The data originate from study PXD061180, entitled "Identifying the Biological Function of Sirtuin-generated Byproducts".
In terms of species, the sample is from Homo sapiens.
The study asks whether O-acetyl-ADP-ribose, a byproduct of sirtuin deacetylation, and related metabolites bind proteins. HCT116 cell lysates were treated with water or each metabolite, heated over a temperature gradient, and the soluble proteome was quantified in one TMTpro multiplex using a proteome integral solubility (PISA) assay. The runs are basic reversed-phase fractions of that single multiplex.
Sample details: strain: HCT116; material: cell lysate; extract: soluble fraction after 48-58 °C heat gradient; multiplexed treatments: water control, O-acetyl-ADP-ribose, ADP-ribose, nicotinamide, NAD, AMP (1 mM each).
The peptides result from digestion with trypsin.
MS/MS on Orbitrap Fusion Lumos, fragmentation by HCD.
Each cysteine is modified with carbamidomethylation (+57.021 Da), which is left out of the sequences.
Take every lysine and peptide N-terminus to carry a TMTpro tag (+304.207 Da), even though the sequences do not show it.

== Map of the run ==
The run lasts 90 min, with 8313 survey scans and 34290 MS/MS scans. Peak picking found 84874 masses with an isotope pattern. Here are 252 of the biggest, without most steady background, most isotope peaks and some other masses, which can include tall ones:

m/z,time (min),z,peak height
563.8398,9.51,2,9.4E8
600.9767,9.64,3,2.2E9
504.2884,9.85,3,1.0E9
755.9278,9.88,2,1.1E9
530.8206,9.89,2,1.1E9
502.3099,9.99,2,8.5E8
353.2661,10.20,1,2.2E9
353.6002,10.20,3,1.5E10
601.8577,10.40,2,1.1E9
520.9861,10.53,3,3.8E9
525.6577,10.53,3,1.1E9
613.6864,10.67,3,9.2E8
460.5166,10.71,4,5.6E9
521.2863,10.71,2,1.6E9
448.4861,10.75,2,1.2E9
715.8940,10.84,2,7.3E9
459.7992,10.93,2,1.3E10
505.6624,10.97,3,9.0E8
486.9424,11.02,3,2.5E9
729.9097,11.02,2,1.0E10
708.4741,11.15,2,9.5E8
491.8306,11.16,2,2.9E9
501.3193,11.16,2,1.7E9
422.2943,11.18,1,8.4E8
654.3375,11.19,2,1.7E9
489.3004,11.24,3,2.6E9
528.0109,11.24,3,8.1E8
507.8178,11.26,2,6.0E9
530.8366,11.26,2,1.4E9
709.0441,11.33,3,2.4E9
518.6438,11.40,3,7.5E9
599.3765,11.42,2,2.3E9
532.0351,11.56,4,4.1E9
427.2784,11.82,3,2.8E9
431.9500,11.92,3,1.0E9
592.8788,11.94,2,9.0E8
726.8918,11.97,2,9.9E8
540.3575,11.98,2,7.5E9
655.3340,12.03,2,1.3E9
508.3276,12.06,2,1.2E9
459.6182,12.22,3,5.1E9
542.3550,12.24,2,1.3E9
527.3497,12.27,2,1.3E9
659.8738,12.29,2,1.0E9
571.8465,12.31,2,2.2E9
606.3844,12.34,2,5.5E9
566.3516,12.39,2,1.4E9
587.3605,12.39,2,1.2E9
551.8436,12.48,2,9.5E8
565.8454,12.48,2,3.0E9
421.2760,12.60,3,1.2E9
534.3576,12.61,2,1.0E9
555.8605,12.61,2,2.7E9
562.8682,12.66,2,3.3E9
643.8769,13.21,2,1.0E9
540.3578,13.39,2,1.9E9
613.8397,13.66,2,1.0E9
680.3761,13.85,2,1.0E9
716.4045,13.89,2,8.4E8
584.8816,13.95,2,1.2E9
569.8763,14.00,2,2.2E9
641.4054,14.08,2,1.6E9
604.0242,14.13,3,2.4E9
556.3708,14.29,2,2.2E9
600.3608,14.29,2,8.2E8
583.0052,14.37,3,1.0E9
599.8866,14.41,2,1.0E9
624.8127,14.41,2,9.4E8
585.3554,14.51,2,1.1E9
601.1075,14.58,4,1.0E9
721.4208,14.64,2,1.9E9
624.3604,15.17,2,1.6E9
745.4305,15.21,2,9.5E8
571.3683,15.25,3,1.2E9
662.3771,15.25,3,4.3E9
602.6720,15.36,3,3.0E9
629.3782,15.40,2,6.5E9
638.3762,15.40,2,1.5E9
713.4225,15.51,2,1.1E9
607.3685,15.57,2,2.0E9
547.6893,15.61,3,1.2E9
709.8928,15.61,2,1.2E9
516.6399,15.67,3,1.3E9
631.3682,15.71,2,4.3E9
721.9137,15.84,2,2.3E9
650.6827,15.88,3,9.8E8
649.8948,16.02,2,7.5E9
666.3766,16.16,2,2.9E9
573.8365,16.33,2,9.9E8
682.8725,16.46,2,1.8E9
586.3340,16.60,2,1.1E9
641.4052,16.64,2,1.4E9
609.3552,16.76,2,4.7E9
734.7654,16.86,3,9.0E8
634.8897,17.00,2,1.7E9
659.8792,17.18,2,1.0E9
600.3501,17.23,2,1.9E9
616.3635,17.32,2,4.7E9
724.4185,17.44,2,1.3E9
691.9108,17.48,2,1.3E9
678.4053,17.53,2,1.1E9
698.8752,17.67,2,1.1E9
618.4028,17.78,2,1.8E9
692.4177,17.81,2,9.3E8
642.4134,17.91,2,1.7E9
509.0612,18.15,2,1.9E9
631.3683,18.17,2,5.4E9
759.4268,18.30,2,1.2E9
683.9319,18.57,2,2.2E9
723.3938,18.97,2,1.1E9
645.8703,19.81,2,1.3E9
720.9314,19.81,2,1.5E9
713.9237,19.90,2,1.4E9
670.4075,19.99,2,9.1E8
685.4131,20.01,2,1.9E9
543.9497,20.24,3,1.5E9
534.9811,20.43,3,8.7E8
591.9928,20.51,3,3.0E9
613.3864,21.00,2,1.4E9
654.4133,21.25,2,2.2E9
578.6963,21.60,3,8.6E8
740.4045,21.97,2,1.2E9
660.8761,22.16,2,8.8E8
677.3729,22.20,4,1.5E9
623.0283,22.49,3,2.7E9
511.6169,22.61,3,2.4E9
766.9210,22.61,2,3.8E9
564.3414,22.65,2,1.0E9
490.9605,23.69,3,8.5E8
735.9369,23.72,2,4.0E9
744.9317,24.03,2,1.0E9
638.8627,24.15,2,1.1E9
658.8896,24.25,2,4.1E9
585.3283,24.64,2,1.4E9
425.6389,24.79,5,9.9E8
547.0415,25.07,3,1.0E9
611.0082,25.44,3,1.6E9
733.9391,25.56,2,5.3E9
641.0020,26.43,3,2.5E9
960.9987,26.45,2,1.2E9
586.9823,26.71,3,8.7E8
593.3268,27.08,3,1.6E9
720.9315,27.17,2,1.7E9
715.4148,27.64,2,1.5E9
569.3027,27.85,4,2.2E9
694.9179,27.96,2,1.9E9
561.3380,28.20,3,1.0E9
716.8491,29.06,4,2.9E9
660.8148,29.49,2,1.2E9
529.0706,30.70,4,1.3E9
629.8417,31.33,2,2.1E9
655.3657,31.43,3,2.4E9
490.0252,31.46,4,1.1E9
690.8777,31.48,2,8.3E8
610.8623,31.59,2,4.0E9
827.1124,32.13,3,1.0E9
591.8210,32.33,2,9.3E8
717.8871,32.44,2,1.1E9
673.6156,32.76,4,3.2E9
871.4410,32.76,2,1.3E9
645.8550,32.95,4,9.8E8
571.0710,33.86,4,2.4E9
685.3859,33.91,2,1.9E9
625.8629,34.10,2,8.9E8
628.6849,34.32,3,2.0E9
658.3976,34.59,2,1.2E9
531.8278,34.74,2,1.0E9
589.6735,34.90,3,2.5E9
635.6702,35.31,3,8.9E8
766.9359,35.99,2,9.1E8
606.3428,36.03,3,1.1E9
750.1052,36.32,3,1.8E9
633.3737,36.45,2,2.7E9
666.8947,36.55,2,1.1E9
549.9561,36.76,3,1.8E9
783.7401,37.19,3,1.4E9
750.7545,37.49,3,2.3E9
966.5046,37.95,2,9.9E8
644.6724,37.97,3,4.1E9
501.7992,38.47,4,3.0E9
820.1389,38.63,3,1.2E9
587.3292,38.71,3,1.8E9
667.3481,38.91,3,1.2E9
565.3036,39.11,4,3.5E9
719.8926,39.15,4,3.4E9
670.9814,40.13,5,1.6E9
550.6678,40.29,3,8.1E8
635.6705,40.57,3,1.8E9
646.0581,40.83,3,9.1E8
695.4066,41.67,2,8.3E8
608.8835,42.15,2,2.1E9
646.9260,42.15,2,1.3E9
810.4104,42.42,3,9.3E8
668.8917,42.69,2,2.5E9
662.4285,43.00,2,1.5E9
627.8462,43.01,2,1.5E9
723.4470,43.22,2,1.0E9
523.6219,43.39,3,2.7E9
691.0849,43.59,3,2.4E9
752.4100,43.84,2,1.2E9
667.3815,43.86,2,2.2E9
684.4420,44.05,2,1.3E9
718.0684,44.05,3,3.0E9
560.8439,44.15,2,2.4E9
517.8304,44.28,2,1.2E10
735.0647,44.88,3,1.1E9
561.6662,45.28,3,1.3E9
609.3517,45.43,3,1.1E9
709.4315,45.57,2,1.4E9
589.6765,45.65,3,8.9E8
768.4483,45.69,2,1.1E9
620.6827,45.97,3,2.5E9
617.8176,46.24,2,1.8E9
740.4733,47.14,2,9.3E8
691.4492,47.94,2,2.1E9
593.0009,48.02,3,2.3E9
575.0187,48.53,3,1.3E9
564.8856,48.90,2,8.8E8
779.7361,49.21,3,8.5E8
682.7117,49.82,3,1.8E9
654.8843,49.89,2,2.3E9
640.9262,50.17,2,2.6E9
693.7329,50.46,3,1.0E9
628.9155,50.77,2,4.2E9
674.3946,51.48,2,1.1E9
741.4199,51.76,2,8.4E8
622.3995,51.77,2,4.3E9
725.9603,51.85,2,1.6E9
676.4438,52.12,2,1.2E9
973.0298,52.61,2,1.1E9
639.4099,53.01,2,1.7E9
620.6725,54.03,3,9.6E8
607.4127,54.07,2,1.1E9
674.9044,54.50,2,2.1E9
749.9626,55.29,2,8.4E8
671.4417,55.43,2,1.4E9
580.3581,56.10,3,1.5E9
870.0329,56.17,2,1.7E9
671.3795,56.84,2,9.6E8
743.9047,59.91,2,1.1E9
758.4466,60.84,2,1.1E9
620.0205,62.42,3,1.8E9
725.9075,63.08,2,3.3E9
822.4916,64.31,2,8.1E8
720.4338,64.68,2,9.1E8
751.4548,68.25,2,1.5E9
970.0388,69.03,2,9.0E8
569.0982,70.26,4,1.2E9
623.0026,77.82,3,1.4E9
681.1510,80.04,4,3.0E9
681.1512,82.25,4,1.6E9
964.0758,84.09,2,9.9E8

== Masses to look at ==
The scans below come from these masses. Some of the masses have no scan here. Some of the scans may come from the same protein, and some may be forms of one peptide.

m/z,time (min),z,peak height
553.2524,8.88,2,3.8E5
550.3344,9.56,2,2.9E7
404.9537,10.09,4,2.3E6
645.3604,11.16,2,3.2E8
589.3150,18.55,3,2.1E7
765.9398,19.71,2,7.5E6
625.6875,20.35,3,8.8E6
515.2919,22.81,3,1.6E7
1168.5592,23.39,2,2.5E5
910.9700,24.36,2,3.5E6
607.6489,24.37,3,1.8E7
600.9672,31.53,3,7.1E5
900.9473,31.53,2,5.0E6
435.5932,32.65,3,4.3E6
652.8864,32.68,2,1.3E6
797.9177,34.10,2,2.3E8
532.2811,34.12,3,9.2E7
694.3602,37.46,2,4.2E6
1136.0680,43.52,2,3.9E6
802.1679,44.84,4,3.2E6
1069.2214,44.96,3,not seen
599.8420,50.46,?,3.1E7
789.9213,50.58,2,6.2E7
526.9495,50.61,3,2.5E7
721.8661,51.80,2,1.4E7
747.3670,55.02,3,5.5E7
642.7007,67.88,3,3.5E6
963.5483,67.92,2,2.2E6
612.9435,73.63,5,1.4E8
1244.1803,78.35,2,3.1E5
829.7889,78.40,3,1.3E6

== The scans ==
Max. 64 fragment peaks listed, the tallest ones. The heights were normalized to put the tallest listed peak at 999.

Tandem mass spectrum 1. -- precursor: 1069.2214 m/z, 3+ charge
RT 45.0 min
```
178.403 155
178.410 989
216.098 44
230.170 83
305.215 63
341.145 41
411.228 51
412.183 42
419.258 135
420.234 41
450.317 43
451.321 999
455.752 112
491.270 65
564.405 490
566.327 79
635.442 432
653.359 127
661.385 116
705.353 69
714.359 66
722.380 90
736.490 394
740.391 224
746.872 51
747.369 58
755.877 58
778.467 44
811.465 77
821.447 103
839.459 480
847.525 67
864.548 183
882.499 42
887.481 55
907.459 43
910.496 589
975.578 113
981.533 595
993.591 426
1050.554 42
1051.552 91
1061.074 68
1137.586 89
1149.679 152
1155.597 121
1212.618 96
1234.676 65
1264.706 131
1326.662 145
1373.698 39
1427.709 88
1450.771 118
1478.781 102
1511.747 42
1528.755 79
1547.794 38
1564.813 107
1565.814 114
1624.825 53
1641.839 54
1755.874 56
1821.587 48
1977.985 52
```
Leading candidate: NFSSVAASSGNTTLNGEDGVEQTAIK
Est. probability: 99%
Could also be: none in contention
From: Zinc finger MIZ domain-containing protein 1 (ZMIZ1, Q9ULJ6)
Peaks accounted for:
- 451.321: y1
- 981.533: b7
- 910.496: b6
- 564.405: y2
- 839.459: b5
- 635.442: y3
- 993.591: y6
- 736.490: y4
- 740.391: b4
- 864.548: y5
- 1149.679: y8
- 1326.662: b11
- 419.258: b1
- 1264.706: y9
- 653.359: b3
- 1155.597: b9
- 1450.771: y11
- 1565.814: y12 isotope
- 975.578: y6-H2O
- 1564.813: y12
- 821.447: b5-H2O
- 1212.618: b10
- 722.380: b4-H2O
- 1137.586: b9-H2O
- 1427.709: b12
- 566.327: b2
- 1528.755: b13
- 811.465: a5
- 847.525: y5-NH3
- 305.215: tag ion
- 1755.874: b15
- 1641.839: b14
- 1624.825: b14-NH3
- 216.098: int NT
- 882.499: a6
- 1050.554: b8-H2O
- 1547.794: y12-NH3

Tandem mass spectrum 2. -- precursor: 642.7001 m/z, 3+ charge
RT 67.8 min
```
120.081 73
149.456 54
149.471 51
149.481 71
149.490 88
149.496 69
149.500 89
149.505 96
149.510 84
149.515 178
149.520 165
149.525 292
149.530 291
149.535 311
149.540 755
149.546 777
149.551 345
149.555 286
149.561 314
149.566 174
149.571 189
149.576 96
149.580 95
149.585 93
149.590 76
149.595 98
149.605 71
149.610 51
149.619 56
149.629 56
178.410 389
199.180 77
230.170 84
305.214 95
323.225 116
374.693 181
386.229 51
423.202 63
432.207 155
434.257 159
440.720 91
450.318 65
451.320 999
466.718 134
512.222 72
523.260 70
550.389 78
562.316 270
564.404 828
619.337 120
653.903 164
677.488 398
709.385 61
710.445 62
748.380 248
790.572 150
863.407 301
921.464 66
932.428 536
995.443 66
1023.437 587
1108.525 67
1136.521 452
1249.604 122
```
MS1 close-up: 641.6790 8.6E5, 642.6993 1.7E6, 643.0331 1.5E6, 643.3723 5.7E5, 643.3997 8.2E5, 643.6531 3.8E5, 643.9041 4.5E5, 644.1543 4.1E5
Leading candidate: EQGEDCLLLLK
Est. probability: 99%
Could also be: none in contention
From: Kinetochore-associated protein 1 (KNTC1, P50748)
Peaks accounted for:
- 451.320: y1
- 564.404: y2
- 1023.437: b6
- 1136.521: b7
- 677.488: y3
- 863.407: b5
- 562.316: b2
- 748.380: b4
- 434.257: b1
- 790.572: y4
- 1249.604: b8
- 619.337: b3
- 305.214: tag ion
- 1108.525: a7
- 995.443: a6

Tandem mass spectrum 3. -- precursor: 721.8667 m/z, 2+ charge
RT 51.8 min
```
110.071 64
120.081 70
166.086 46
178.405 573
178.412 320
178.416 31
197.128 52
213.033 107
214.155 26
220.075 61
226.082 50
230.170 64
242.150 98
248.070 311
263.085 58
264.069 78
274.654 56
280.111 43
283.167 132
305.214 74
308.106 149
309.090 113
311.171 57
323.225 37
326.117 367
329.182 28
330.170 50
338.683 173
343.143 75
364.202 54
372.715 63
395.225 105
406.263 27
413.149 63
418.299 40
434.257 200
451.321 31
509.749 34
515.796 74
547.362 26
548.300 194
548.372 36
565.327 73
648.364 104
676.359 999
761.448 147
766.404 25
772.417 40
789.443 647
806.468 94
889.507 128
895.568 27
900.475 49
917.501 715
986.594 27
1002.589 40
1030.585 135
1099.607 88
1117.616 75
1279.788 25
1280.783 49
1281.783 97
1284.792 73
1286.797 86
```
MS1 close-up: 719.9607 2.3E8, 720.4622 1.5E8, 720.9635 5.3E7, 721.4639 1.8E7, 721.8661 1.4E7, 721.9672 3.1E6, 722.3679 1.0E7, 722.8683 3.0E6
Leading candidate: ENQLQLSCF
Est. probability: 99%
Could also be: none in contention
From: Ubiquitin carboxyl-terminal hydrolase 14 (USP14, P54578)
Peaks accounted for:
- 676.359: b3
- 917.501: b5
- 789.443: b4
- 326.117: y2
- 248.070: int SC
- 434.257: b1
- 548.300: b2
- 308.106: y2-H2O
- 761.448: a4
- 1030.585: b6
- 889.507: a5
- 648.364: a3
- 242.150: int QL
- 1099.607: b7-H2O
- 1117.616: b7
- 305.214: tag ion
- 120.081: Imm-F
- 413.149: y3
- 220.075: int SC-CO
- 311.171: int QLS-H2O
- 900.475: b5-NH3
- 166.086: y1
- 772.417: b4-NH3
- 1002.589: a6
- 329.182: int QLS
- 406.263: a1
- 214.155: int QL-CO

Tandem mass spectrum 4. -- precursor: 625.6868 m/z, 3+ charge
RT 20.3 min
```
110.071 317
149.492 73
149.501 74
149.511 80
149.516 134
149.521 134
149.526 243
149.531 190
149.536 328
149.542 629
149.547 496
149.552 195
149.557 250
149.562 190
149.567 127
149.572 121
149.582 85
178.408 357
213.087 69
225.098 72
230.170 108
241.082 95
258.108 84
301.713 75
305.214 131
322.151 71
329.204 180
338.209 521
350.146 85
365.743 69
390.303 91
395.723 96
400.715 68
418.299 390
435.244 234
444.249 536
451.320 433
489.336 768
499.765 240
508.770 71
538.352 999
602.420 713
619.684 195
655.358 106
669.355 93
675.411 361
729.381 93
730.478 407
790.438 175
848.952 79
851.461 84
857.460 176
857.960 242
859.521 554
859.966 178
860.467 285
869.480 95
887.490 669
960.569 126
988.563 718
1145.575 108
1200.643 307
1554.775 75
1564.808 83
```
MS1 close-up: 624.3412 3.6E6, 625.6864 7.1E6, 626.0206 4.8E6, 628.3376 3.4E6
Leading candidate: LALQEEPDHSK
Est. probability: 99%
Could also be: none in contention
From: Kinetochore-associated protein 1 (KNTC1, P50748)
Peaks accounted for:
- 538.352: y2
- 489.336: b2
- 988.563: b6
- 602.420: b3
- 887.490: y5
- 859.521: b5
- 444.249: y5++
- 338.209: y3++
- 451.320: y1
- 730.478: b4
- 418.299: b1
- 675.411: y3
- 110.071: Imm-H
- 1200.643: b8
- 499.765: y6-H2O++
- 435.244: y5-H2O++
- 619.684: prec-H2O+++
- 329.204: y3-H2O++
- 790.438: y4
- 305.214: tag ion
- 960.569: a6
- 1145.575: y7
- 395.723: y4++
- 869.480: y5-H2O
- 729.381: y10++
- 669.355: b9++
- 390.303: a1
- 350.146: int PDH
- 258.108: int QE
- 225.098: int HS
- 508.770: y6++
- 213.087: int PD

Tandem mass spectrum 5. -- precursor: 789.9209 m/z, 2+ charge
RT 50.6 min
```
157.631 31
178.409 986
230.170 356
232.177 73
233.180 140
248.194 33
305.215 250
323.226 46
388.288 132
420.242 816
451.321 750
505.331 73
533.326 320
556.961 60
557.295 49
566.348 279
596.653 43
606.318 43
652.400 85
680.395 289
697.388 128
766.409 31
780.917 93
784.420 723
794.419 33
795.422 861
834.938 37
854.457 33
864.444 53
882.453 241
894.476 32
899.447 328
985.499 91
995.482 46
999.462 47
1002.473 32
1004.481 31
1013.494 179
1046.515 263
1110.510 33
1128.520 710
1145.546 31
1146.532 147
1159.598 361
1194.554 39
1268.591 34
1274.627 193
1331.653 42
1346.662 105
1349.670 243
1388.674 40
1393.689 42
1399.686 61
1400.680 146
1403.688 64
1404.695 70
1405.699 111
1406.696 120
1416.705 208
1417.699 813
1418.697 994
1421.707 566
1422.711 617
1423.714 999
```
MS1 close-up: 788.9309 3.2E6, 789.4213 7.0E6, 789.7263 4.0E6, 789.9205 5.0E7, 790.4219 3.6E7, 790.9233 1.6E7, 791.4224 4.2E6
Leading candidate: DLFDSMDK
Est. probability: 99%
Could also be: none in contention
From: Ubiquitin carboxyl-terminal hydrolase 14 (USP14, P54578)
Peaks accounted for:
- 795.422: b4
- 420.242: b1
- 451.321: y1
- 784.420: y4
- 1128.520: b7
- 1159.598: y7
- 899.447: y5
- 533.326: b2
- 680.395: b3
- 566.348: y2
- 1046.515: y6
- 305.215: tag ion
- 882.453: b5
- 1013.494: b6
- 697.388: y3
- 780.917: prec-H2O++
- 985.499: a6
- 652.400: a3
- 505.331: a2
- 864.444: b5-H2O
- 995.482: b6-H2O
- 854.457: a5
- 1110.510: b7-H2O
- 766.409: y4-H2O

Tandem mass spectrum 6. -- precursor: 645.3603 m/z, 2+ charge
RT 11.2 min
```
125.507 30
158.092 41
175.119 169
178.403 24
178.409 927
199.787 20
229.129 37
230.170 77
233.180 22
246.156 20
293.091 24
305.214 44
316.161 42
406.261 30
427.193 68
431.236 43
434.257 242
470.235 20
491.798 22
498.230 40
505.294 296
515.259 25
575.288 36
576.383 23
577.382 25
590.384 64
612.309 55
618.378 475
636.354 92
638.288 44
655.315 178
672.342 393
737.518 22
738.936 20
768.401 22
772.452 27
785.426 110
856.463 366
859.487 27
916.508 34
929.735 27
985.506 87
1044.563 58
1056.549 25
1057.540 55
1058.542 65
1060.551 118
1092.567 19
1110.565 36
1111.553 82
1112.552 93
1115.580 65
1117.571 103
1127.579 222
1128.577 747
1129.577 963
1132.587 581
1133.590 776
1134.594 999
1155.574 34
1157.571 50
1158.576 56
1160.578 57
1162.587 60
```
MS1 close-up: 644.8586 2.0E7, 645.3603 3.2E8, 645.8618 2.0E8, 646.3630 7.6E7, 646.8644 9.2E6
Leading candidate: EALPGSGQAR
Est. probability: 99%
Could also be: none in contention
From: Putative protein-lysine deacylase ABHD14B (ABHD14B, Q96IU4)
Peaks accounted for:
- 618.378: b3
- 672.342: y7
- 856.463: y9
- 505.294: b2
- 434.257: b1
- 655.315: y7-NH3
- 175.119: y1
- 785.426: y8
- 636.354: prec-H2O++
- 427.193: int PGSGQ
- 590.384: a3
- 1044.563: b8
- 305.214: tag ion
- 431.236: y4
- 158.092: y1-NH3
- 498.230: int PGSGQA
- 229.129: y2-NH3
- 575.288: y6
- 916.508: b7
- 406.261: a1
- 772.452: b5
- 859.487: b6
- 768.401: y8-NH3
- 246.156: y2

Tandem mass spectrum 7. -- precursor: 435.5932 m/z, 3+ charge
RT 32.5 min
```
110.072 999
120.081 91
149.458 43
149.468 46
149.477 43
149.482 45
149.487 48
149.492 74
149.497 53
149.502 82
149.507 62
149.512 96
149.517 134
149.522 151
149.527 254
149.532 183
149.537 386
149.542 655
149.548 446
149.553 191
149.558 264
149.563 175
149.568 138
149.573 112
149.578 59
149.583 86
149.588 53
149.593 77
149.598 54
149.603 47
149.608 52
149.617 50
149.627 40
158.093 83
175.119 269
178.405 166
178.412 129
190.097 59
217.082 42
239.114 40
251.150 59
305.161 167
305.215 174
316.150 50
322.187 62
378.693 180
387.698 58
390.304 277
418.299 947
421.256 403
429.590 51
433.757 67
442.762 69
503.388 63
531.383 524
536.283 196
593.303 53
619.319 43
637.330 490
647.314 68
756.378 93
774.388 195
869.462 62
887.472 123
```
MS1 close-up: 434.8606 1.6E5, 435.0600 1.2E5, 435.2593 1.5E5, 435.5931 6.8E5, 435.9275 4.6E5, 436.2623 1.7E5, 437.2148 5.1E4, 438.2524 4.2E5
Leading candidate: IIHTDVFR
Est. probability: 99%
Could also be: none in contention
From: Transmembrane 9 superfamily member 1 (TM9SF1, O15321)
Peaks accounted for:
- 110.072: Imm-H
- 418.299: b1
- 531.383: b2
- 637.330: y5
- 421.256: y3
- 390.304: a1
- 175.119: y1
- 536.283: y4
- 774.388: y6
- 378.693: y6-H2O++
- 305.215: tag ion
- 305.161: y2-NH3
- 887.472: y7
- 756.378: y6-H2O
- 120.081: Imm-F
- 158.093: y1-NH3
- 442.762: b5++
- 433.757: b5-H2O++
- 503.388: a2
- 322.187: y2
- 869.462: y7-H2O
- 251.150: int IH
- 387.698: y6++
- 429.590: prec-H2O+++
- 316.150: int TDV
- 619.319: y5-H2O
- 217.082: int TD
- 239.114: int HT

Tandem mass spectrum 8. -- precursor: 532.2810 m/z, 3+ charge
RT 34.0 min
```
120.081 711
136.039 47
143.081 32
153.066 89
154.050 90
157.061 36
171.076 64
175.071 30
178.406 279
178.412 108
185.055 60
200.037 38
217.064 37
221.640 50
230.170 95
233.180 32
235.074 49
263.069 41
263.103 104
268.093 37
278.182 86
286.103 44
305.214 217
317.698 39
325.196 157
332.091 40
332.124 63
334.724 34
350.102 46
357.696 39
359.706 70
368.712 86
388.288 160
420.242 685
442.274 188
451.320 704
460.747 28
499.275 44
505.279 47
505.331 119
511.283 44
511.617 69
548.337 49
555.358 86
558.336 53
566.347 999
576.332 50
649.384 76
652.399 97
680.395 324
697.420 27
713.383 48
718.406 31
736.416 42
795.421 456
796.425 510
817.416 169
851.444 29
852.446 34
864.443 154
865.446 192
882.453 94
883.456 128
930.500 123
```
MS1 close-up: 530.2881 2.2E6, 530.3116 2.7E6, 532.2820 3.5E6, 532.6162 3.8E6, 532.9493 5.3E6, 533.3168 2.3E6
Against scan 5, the neutral mass is about 15.99 Da heavier. Shared peaks include that scan's b1, b3, b4, b5, y1 and y2. Shifted by that mass: scan 5's y3 to 713.383.
Leading candidate: DLFDSM[Oxidation]DK
Est. probability: 99%
Could also be: none in contention
From: Ubiquitin carboxyl-terminal hydrolase 14 (USP14, P54578)
Peaks accounted for:
- 566.347: y2
- 120.081: Imm-F
- 451.320: y1
- 420.242: b1
- 795.421: b4
- 680.395: b3
- 305.214: tag ion
- 864.443: b5-H2O
- 505.331: a2
- 263.103: int FD
- 652.399: a3
- 882.453: b5
- 649.384: y3-CH4SO
- 548.337: y2-H2O
- 235.074: int SM[Oxidation]
- 713.383: y3
- 350.102: int DSM[Oxidation]
- 736.416: y4-CH4SO
- 263.069: int M[Oxidation]D
- 332.091: int DSM[Oxidation]-H2O
- 217.064: int SM[Oxidation]-H2O
- 851.444: y5-CH4SO

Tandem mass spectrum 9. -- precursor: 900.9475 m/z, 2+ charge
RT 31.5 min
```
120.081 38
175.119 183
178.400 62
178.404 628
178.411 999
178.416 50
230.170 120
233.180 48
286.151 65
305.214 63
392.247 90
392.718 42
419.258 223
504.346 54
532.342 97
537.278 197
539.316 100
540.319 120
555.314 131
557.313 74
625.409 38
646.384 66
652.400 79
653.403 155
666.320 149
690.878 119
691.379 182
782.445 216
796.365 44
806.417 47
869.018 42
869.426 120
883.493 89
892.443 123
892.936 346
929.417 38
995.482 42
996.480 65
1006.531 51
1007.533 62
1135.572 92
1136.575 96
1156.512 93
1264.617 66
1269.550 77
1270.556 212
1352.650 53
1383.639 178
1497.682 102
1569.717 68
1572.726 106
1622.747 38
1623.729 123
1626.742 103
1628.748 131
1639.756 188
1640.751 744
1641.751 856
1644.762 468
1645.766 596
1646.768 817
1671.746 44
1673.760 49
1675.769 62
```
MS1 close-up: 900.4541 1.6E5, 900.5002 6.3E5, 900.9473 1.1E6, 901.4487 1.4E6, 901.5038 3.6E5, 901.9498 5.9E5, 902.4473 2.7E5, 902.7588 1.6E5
Leading candidate: NINCSIEESFQR
Est. probability: 90%
Could also be: none in contention
From: Hydroxymethylglutaryl-CoA lyase, mitochondrial (HMGCL, P35914)
Peaks accounted for:
- 419.258: b1
- 537.278: y4
- 175.119: y1
- 666.320: y5
- 532.342: b2
- 1136.575: b7 isotope
- 1135.572: b7
- 1269.550: y10
- 646.384: b3
- 1264.617: b8
- 286.151: y2-NH3
- 305.214: tag ion
- 1007.533: b6 isotope
- 504.346: a2
- 1006.531: b6
- 806.417: b4
- 995.482: y8
- 120.081: Imm-F

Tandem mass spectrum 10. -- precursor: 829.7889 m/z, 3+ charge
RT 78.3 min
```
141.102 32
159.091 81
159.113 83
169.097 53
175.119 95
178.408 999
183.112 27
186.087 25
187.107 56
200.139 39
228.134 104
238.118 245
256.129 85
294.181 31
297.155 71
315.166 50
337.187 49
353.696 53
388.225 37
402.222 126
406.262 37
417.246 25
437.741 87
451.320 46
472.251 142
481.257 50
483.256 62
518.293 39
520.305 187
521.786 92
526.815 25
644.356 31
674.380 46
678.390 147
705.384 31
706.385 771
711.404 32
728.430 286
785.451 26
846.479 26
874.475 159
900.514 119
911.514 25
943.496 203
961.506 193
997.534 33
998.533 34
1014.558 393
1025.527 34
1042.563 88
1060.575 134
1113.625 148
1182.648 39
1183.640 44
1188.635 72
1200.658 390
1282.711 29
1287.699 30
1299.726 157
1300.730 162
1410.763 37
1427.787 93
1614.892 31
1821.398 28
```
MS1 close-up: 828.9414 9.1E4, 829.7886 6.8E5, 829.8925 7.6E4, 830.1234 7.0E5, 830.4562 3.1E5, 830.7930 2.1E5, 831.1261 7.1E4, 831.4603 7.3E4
Leading candidate: TNWPASVQVSVNATPLTIER
Est. probability: 99%
Could also be: none in contention
From: Zinc finger MIZ domain-containing protein 1 (ZMIZ1, Q9ULJ6) (or a close relative)
Peaks accounted for:
- 706.385: b3
- 1014.558: y9
- 1200.658: y11
- 728.430: y6
- 238.118: int PAS-H2O
- 943.496: b6-H2O
- 961.506: b6
- 520.305: b2
- 1300.730: y12 isotope
- 874.475: b5
- 1299.726: y12
- 1113.625: y10
- 678.390: a3
- 1060.575: b7
- 900.514: y8
- 228.134: int VQ
- 175.119: y1
- 1427.787: y13
- 1042.563: b7-H2O
- 256.129: int PAS
- 159.113: int SV-CO
- 159.091: Imm-W
- 1188.635: b8
- 297.155: int SVQ-H2O
- 483.256: int PASVQ
- 187.107: int SV
- 169.097: int PA
- 315.166: int SVQ
- 1183.640: y11-NH3
- 200.139: int VQ-CO
- 518.293: y4
- 1182.648: y11-H2O
- 1410.763: y13-NH3
- 406.262: b1
- 998.533: y9-NH3 isotope
- 997.534: y9-NH3
- 711.404: y6-NH3
- 141.102: int PA-CO
- 1287.699: b9
- 1282.711: y12-NH3
- 846.479: a5
- 186.087: int NA
- 417.246: y3

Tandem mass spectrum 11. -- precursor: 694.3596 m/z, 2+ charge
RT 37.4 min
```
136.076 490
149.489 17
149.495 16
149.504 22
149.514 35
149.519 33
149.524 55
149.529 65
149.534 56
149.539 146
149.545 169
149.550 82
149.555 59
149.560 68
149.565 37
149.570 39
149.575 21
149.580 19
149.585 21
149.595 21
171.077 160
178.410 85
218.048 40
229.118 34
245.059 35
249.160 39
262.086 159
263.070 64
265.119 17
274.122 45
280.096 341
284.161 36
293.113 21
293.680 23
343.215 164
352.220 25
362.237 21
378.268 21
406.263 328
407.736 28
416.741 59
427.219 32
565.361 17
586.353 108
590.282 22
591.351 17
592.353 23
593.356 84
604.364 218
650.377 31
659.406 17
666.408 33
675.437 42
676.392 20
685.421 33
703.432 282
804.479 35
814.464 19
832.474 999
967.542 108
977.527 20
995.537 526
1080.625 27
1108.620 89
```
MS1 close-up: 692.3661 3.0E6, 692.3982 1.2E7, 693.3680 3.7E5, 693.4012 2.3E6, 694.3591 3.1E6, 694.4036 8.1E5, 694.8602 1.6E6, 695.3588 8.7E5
Leading candidate: TPTVEYICT
Est. probability: 99%
Could also be: none in contention
From: Calcium-binding protein 39 (CAB39, Q9Y376)
Peaks accounted for:
- 832.474: b5
- 995.537: b6
- 136.076: Imm-Y
- 280.096: y2
- 406.263: b1
- 703.432: b4
- 604.364: b3
- 262.086: y2-H2O
- 586.353: b3-H2O
- 967.542: a6
- 1108.620: b7
- 274.122: int IC
- 675.437: a4
- 804.479: a5
- 229.118: int VE
- 685.421: b4-H2O
- 427.219: int PTVE
- 1080.625: a7
- 590.282: int PTVEY
- 378.268: a1
- 293.113: int EY
- 977.527: b6-H2O
- 814.464: b5-H2O
- 265.119: int EY-CO

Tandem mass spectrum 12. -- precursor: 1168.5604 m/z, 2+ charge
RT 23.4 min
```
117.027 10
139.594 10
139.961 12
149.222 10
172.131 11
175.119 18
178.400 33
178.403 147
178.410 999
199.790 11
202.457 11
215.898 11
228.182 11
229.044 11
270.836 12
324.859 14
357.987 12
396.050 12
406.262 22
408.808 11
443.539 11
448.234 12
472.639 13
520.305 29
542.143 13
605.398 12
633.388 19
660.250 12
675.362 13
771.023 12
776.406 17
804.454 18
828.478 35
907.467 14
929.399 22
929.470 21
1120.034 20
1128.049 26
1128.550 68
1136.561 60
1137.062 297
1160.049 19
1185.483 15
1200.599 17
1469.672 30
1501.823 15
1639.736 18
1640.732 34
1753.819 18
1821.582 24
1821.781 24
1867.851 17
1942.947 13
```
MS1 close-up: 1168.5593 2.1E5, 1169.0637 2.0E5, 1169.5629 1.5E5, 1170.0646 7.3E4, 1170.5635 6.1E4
Leading candidate: TNLGNTCYM[Oxidation]NATVQCIR
Est. probability: 90%
Could also be: none in contention
From: Ubiquitin carboxyl-terminal hydrolase 14 (USP14, P54578)
Peaks accounted for:
- 1136.561: prec-CH4SO++
- 1640.732: y14-CH4SO isotope
- 520.305: b2
- 406.262: b1
- 633.388: b3
- 1160.049: prec-NH3++
- 804.454: b5
- 175.119: y1
- 1639.736: y14-CH4SO
- 776.406: y6
- 675.362: y5
- 605.398: a3
- 448.234: y3

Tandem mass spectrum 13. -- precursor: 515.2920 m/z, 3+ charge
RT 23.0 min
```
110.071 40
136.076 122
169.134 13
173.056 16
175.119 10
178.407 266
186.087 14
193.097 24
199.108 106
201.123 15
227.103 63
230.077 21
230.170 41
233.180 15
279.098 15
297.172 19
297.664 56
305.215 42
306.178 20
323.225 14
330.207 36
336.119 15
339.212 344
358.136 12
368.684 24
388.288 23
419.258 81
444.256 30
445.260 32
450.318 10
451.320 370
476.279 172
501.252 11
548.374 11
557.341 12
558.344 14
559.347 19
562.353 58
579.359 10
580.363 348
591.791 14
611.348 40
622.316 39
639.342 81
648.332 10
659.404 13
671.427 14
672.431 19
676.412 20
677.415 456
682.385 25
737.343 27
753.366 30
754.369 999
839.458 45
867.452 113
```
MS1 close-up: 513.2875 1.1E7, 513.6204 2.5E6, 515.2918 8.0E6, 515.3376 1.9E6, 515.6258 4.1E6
Leading candidate: NGYDLPEK
Est. probability: 99%
Could also be: none in contention
From: RalBP1-associated Eps domain-containing protein 1 (REPS1, Q96D71)
Peaks accounted for:
- 754.369: b4
- 677.415: y3
- 451.320: y1
- 580.363: y2
- 339.212: y3++
- 476.279: b2
- 136.076: Imm-Y
- 867.452: b5
- 199.108: int PE-CO
- 419.258: b1
- 639.342: b3
- 227.103: int PE
- 562.353: y2-H2O
- 839.458: a5
- 305.215: tag ion
- 611.348: a3
- 622.316: b3-NH3
- 330.207: y3-H2O++
- 737.343: b4-NH3
- 336.119: int GYD
- 279.098: int YD
- 659.404: y3-H2O

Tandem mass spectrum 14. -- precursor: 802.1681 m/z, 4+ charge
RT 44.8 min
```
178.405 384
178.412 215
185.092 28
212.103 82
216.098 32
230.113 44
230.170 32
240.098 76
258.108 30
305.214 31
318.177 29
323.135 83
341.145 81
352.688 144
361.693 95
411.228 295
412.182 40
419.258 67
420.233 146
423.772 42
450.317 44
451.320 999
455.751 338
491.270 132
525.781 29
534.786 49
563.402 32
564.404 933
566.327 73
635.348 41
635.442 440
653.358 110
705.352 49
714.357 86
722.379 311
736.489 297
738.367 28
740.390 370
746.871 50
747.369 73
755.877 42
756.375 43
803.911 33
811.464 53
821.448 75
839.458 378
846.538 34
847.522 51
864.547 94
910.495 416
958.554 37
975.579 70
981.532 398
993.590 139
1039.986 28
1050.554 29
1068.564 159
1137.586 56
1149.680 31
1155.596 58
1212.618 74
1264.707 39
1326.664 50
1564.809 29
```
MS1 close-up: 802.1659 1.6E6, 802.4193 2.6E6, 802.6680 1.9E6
Same neutral mass as scan 1, at another charge and at about the same time. Recurring here: that scan's y2, y3, y4, y5, y6, y8, y9 and y12.
Leading candidate: NFSSVAASSGNTTLNGEDGVEQTAIK
Est. probability: 99%
Could also be: none in contention
From: Zinc finger MIZ domain-containing protein 1 (ZMIZ1, Q9ULJ6)
Peaks accounted for:
- 451.320: y1
- 564.404: y2
- 635.442: y3
- 910.495: b6
- 981.532: b7
- 839.458: b5
- 740.390: b4
- 722.379: b4-H2O
- 736.489: y4
- 1068.564: b8
- 993.590: y6
- 653.358: b3
- 864.547: y5
- 212.103: int QT-H2O
- 240.098: int EQ-H2O
- 821.448: b5-H2O
- 1212.618: b10
- 566.327: b2
- 975.579: y6-H2O
- 419.258: b1
- 1155.596: b9
- 1137.586: b9-H2O
- 811.464: a5
- 847.522: y5-NH3
- 1326.664: b11
- 230.113: int QT
- 423.772: y5-H2O++
- 635.348: b3-H2O
- 1264.707: y9
- 846.538: y5-H2O
- 216.098: int NT
- 305.214: tag ion
- 1149.680: y8
- 258.108: int EQ
- 1050.554: b8-H2O
- 1564.809: y12

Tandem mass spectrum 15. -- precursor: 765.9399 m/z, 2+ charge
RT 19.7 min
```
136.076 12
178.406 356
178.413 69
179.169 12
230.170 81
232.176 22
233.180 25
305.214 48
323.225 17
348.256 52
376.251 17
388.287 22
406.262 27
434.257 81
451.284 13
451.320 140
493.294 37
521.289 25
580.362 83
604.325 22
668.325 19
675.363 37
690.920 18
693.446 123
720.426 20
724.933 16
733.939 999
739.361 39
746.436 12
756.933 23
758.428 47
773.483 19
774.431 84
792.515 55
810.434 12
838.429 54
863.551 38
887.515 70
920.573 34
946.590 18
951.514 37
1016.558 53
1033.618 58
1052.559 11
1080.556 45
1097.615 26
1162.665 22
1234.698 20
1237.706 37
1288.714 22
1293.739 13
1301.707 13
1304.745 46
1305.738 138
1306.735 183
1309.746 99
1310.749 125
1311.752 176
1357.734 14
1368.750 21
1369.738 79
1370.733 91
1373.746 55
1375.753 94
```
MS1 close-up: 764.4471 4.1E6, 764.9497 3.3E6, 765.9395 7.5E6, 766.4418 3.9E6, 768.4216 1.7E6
Leading candidate: ESM[Oxidation]AVLEK
Est. probability: 99%
Could also be: none in contention
From: Calcium-binding protein 39 (CAB39, Q9Y376)
Peaks accounted for:
- 733.939: prec-CH4SO++
- 451.320: y1
- 693.446: y3
- 774.431: b5-CH4SO
- 580.362: y2
- 434.257: b1
- 887.515: b6-CH4SO
- 1033.618: y7-CH4SO
- 792.515: y4
- 838.429: b5
- 1016.558: b7-CH4SO
- 305.214: tag ion
- 1080.556: b7
- 739.361: b4
- 863.551: y5
- 675.363: b4-CH4SO
- 493.294: a2
- 951.514: b6
- 406.262: a1
- 1097.615: y7
- 521.289: b2
- 756.933: prec-H2O++
- 604.325: b3-CH4SO
- 668.325: b3
- 946.590: y6-CH4SO
- 810.434: a5
- 1052.559: a7

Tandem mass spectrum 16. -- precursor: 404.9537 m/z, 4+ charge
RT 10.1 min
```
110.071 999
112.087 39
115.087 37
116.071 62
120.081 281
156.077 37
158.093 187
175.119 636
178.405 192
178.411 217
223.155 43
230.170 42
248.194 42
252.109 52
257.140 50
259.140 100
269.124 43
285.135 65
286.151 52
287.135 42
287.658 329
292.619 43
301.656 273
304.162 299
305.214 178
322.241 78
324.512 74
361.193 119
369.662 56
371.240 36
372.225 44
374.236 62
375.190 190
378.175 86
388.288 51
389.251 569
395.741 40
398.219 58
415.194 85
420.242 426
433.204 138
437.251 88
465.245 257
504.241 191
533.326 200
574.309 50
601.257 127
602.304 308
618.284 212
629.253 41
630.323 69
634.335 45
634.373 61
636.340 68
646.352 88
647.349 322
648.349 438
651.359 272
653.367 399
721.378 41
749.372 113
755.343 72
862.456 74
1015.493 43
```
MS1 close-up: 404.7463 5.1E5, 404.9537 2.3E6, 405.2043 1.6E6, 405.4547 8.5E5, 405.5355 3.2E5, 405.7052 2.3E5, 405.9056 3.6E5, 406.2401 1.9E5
Leading candidate: CHFIHNAEER
Est. probability: 99%
Could also be: none in contention
From: mRNA decay activator protein ZFP36L1 (ZFP36L1, Q07352)
Peaks accounted for:
- 110.071: Imm-H
- 175.119: y1
- 602.304: b2
- 304.162: y2
- 120.081: Imm-F
- 301.656: b2++
- 465.245: b1
- 618.284: y5
- 504.241: y4
- 375.190: b3++
- 158.093: y1-NH3
- 305.214: tag ion
- 433.204: y3
- 601.257: y5-NH3
- 749.372: b3
- 437.251: a1
- 378.175: y6++
- 415.194: y3-H2O
- 862.456: b4
- 755.343: y6
- 285.135: int HF
- 398.219: int HFI
- 369.662: y6-NH3++
- 252.109: int HN
- 286.151: y2-H2O
- 257.140: int HF-CO
- 574.309: a2
- 1015.493: y8
- 287.135: y2-NH3
- 721.378: a3
- 112.087: Imm-R-NH3

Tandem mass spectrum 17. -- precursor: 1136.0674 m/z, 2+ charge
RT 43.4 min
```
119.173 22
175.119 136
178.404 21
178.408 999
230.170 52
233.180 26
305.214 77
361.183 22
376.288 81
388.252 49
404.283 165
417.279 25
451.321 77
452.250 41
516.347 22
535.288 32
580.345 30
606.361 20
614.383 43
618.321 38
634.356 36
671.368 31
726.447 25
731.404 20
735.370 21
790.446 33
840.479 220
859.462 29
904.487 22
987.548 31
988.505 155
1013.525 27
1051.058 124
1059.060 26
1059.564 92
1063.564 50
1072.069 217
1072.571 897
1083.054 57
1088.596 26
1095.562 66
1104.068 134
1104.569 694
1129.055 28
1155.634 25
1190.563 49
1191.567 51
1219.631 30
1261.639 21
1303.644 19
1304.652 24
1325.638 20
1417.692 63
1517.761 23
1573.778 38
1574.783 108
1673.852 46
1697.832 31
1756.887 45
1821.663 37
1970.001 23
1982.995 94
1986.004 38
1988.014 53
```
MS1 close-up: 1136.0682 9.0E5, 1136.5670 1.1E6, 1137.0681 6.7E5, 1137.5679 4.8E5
Leading candidate: M[Oxidation]M[Oxidation]VGVNISDEQLGSIADR
Est. probability: 90%
Could also be: none in contention
From: Calcineurin B homologous protein 1 (CHP1, Q99653)
Peaks accounted for:
- 988.505: y9
- 175.119: y1
- 1104.068: prec-CH4SO++
- 305.214: tag ion
- 1417.692: y13
- 1191.567: y11 isotope
- 1063.564: b7-H2O
- 1190.563: y11
- 452.250: b1
- 1573.778: y15
- 618.321: y6
- 634.356: b3-CH4SO
- 790.446: b5-CH4SO
- 535.288: b2-CH4SO
- 1219.631: b9-CH4SO
- 859.462: y8
- 1304.652: y12 isotope
- 361.183: y3
- 904.487: b6-CH4SO
- 731.404: y7
- 1303.644: y12

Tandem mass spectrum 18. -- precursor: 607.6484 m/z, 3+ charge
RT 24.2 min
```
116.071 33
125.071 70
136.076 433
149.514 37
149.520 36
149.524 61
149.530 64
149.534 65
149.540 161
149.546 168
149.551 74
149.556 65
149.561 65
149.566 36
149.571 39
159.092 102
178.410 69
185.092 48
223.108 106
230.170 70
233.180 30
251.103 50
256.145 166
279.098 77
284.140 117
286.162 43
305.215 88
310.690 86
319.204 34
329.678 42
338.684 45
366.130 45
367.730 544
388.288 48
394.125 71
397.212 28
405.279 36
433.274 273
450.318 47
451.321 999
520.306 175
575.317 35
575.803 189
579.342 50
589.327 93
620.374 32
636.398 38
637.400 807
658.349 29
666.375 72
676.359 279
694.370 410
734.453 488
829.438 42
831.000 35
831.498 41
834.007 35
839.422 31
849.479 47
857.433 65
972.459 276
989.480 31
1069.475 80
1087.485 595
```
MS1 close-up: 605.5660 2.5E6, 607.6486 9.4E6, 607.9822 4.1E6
Leading candidate: QSSSYDDPWK
Est. probability: 99%
Could also be: none in contention
From: RalBP1-associated Eps domain-containing protein 1 (REPS1, Q96D71)
Peaks accounted for:
- 451.321: y1
- 637.400: y2
- 1087.485: b7
- 367.730: y3++
- 734.453: y3
- 136.076: Imm-Y
- 694.370: b4
- 676.359: b4-H2O
- 972.459: b6
- 433.274: b1
- 520.306: b2
- 256.145: int PW-CO
- 284.140: int PW
- 223.108: int SY-CO
- 159.092: Imm-W
- 589.327: b3-H2O
- 305.215: tag ion
- 310.690: y2-NH3++
- 1069.475: b7-H2O
- 279.098: int YD
- 666.375: a4
- 394.125: int YDD
- 857.433: b5
- 251.103: int SY
- 579.342: a3
- 849.479: y4
- 366.130: int SYD
- 829.438: a5
- 405.279: a1
- 319.204: y2++
- 620.374: y2-NH3
- 839.422: b5-H2O

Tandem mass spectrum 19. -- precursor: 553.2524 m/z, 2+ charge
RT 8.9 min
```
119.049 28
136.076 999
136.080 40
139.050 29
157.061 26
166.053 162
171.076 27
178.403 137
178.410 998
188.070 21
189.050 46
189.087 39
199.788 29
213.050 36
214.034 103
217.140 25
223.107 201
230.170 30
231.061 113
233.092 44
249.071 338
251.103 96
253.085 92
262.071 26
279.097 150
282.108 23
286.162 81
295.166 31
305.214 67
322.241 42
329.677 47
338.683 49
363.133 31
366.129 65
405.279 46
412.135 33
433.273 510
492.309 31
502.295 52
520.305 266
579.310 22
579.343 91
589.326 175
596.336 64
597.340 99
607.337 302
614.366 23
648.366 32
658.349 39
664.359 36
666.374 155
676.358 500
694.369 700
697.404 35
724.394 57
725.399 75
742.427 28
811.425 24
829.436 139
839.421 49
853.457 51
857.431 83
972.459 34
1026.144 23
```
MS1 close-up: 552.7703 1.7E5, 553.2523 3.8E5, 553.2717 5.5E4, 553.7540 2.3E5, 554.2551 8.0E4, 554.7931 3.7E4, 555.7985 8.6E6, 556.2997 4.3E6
Relative to scan 18, the neutral mass is about 715.43 Da lighter. Recurring here: that scan's b1, b2, b4, b5 and b6.
Leading candidate: QSSSYDD
Est. probability: 99%
Could also be: none in contention
From: RalBP1-associated Eps domain-containing protein 1 (REPS1, Q96D71)
Peaks accounted for:
- 136.076: Imm-Y
- 694.369: b4
- 433.273: b1
- 676.358: b4-H2O
- 249.071: y2
- 607.337: b3
- 520.305: b2
- 223.107: int SY-CO
- 589.326: b3-H2O
- 666.374: a4
- 279.097: int YD
- 829.436: a5
- 231.061: y2-H2O
- 251.103: int SY
- 579.343: a3
- 857.431: b5
- 305.214: tag ion
- 366.129: int SYD
- 502.295: b2-H2O
- 839.421: b5-H2O
- 405.279: a1
- 233.092: int SY-H2O
- 972.459: b6
- 412.135: y3
- 492.309: a2

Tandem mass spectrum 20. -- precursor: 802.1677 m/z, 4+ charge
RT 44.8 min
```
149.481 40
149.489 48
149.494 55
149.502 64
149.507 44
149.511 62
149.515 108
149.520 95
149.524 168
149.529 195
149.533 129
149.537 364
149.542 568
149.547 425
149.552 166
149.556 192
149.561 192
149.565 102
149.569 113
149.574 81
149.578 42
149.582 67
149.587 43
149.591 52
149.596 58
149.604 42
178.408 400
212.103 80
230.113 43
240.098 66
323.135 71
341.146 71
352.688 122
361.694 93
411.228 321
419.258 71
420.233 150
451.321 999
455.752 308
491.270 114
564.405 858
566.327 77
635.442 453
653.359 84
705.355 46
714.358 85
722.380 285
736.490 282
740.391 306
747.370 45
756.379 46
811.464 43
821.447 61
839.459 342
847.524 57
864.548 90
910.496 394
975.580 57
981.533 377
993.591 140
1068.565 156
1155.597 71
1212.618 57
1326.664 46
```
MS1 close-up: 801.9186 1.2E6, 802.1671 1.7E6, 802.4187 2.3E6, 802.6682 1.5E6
The same neutral mass as scan 1, in a different charge state and at about the same time. The peaks in common include scan 1's b10, b11, y1, y2, y3, y4, y5 and y6.
Leading candidate: NFSSVAASSGNTTLNGEDGVEQTAIK
Est. probability: 99%
Could also be: none in contention
From: Zinc finger MIZ domain-containing protein 1 (ZMIZ1, Q9ULJ6)
Peaks accounted for:
- 451.321: y1
- 564.405: y2
- 635.442: y3
- 910.496: b6
- 981.533: b7
- 839.459: b5
- 740.391: b4
- 722.380: b4-H2O
- 736.490: y4
- 1068.565: b8
- 993.591: y6
- 864.548: y5
- 653.359: b3
- 212.103: int QT-H2O
- 566.327: b2
- 419.258: b1
- 1155.597: b9
- 821.447: b5-H2O
- 975.580: y6-H2O
- 1212.618: b10
- 847.524: y5-NH3
- 1326.664: b11
- 230.113: int QT
- 811.464: a5

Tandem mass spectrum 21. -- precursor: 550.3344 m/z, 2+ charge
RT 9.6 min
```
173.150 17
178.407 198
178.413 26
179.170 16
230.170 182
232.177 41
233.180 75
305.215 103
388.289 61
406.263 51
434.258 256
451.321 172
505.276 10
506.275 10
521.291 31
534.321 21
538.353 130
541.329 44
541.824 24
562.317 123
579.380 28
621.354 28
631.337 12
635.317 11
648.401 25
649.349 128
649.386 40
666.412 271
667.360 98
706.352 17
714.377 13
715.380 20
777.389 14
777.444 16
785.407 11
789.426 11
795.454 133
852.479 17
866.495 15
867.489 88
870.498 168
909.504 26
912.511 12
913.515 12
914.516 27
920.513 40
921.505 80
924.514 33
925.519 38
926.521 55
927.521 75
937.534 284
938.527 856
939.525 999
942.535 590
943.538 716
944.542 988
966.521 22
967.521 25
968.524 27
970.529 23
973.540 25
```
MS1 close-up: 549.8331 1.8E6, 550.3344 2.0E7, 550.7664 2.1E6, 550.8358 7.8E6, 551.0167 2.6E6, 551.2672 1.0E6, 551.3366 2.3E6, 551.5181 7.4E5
Leading candidate: unidentified

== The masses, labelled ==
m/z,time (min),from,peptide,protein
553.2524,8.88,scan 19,QSSSYDD,REPS1
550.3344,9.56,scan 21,no label,-
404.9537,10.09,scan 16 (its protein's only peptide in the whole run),CHFIHNAEER,ZFP36L1 (rests on one peptide)
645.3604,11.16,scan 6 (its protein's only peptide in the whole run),EALPGSGQAR,ABHD14B (rests on one peptide)
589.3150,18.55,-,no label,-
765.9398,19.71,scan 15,ESM[Oxidation]AVLEK,CAB39
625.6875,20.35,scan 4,LALQEEPDHSK,KNTC1
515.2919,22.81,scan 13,NGYDLPEK,REPS1
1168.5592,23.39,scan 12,TNLGNTCYM[Oxidation]NATVQCIR,USP14
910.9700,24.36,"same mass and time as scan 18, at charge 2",QSSSYDDPWK,REPS1
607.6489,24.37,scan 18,QSSSYDDPWK,REPS1
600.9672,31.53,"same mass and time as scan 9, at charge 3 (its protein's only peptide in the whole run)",NINCSIEESFQR,HMGCL (rests on one peptide)
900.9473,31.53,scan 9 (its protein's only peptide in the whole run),NINCSIEESFQR,HMGCL (rests on one peptide)
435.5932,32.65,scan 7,IIHTDVFR,TM9SF1
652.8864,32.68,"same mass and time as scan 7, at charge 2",IIHTDVFR,TM9SF1
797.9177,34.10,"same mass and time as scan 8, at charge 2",DLFDSM[Oxidation]DK,USP14
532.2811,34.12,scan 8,DLFDSM[Oxidation]DK,USP14
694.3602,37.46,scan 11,TPTVEYICT,CAB39
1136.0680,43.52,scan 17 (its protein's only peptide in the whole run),M[Oxidation]M[Oxidation]VGVNISDEQLGSIADR,CHP1 (rests on one peptide)
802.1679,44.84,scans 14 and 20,NFSSVAASSGNTTLNGEDGVEQTAIK,ZMIZ1
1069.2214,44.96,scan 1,NFSSVAASSGNTTLNGEDGVEQTAIK,ZMIZ1
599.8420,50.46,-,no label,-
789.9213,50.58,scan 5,DLFDSMDK,USP14
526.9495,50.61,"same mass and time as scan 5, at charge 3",DLFDSMDK,USP14
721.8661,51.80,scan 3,ENQLQLSCF,USP14
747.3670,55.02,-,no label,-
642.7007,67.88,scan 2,EQGEDCLLLLK,KNTC1
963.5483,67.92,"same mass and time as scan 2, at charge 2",EQGEDCLLLLK,KNTC1
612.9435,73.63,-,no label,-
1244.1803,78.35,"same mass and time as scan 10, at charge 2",TNWPASVQVSVNATPLTIER,ZMIZ1 (or a close relative)
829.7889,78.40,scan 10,TNWPASVQVSVNATPLTIER,ZMIZ1 (or a close relative)

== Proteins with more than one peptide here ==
- Scans 1, 10, 14 and 20: 2 peptides of Zinc finger MIZ domain-containing protein 1 (ZMIZ1, Q9ULJ6). These scans cover residues 622-641 and 712-737 of its 1067 residues. 1 of the peptides could also come from a close relative.
- Scans 2 and 4: 2 peptides of Kinetochore-associated protein 1 (KNTC1, P50748). These scans cover residues 906-916 and 936-946 of its 2209 residues.
- Scans 3, 5, 8 and 12: 3 peptides of Ubiquitin carboxyl-terminal hydrolase 14 (USP14, P54578). These scans cover residues 108-124, 158-165 and 270-278 of its 494 residues.
- Scans 11 and 15: 2 peptides of Calcium-binding protein 39 (CAB39, Q9Y376). These scans cover residues 21-28 and 114-122 of its 341 residues.
- Scans 13, 18 and 19: 3 peptides of RalBP1-associated Eps domain-containing protein 1 (REPS1, Q96D71). These scans cover residues 271-280 and 355-362 of its 796 residues.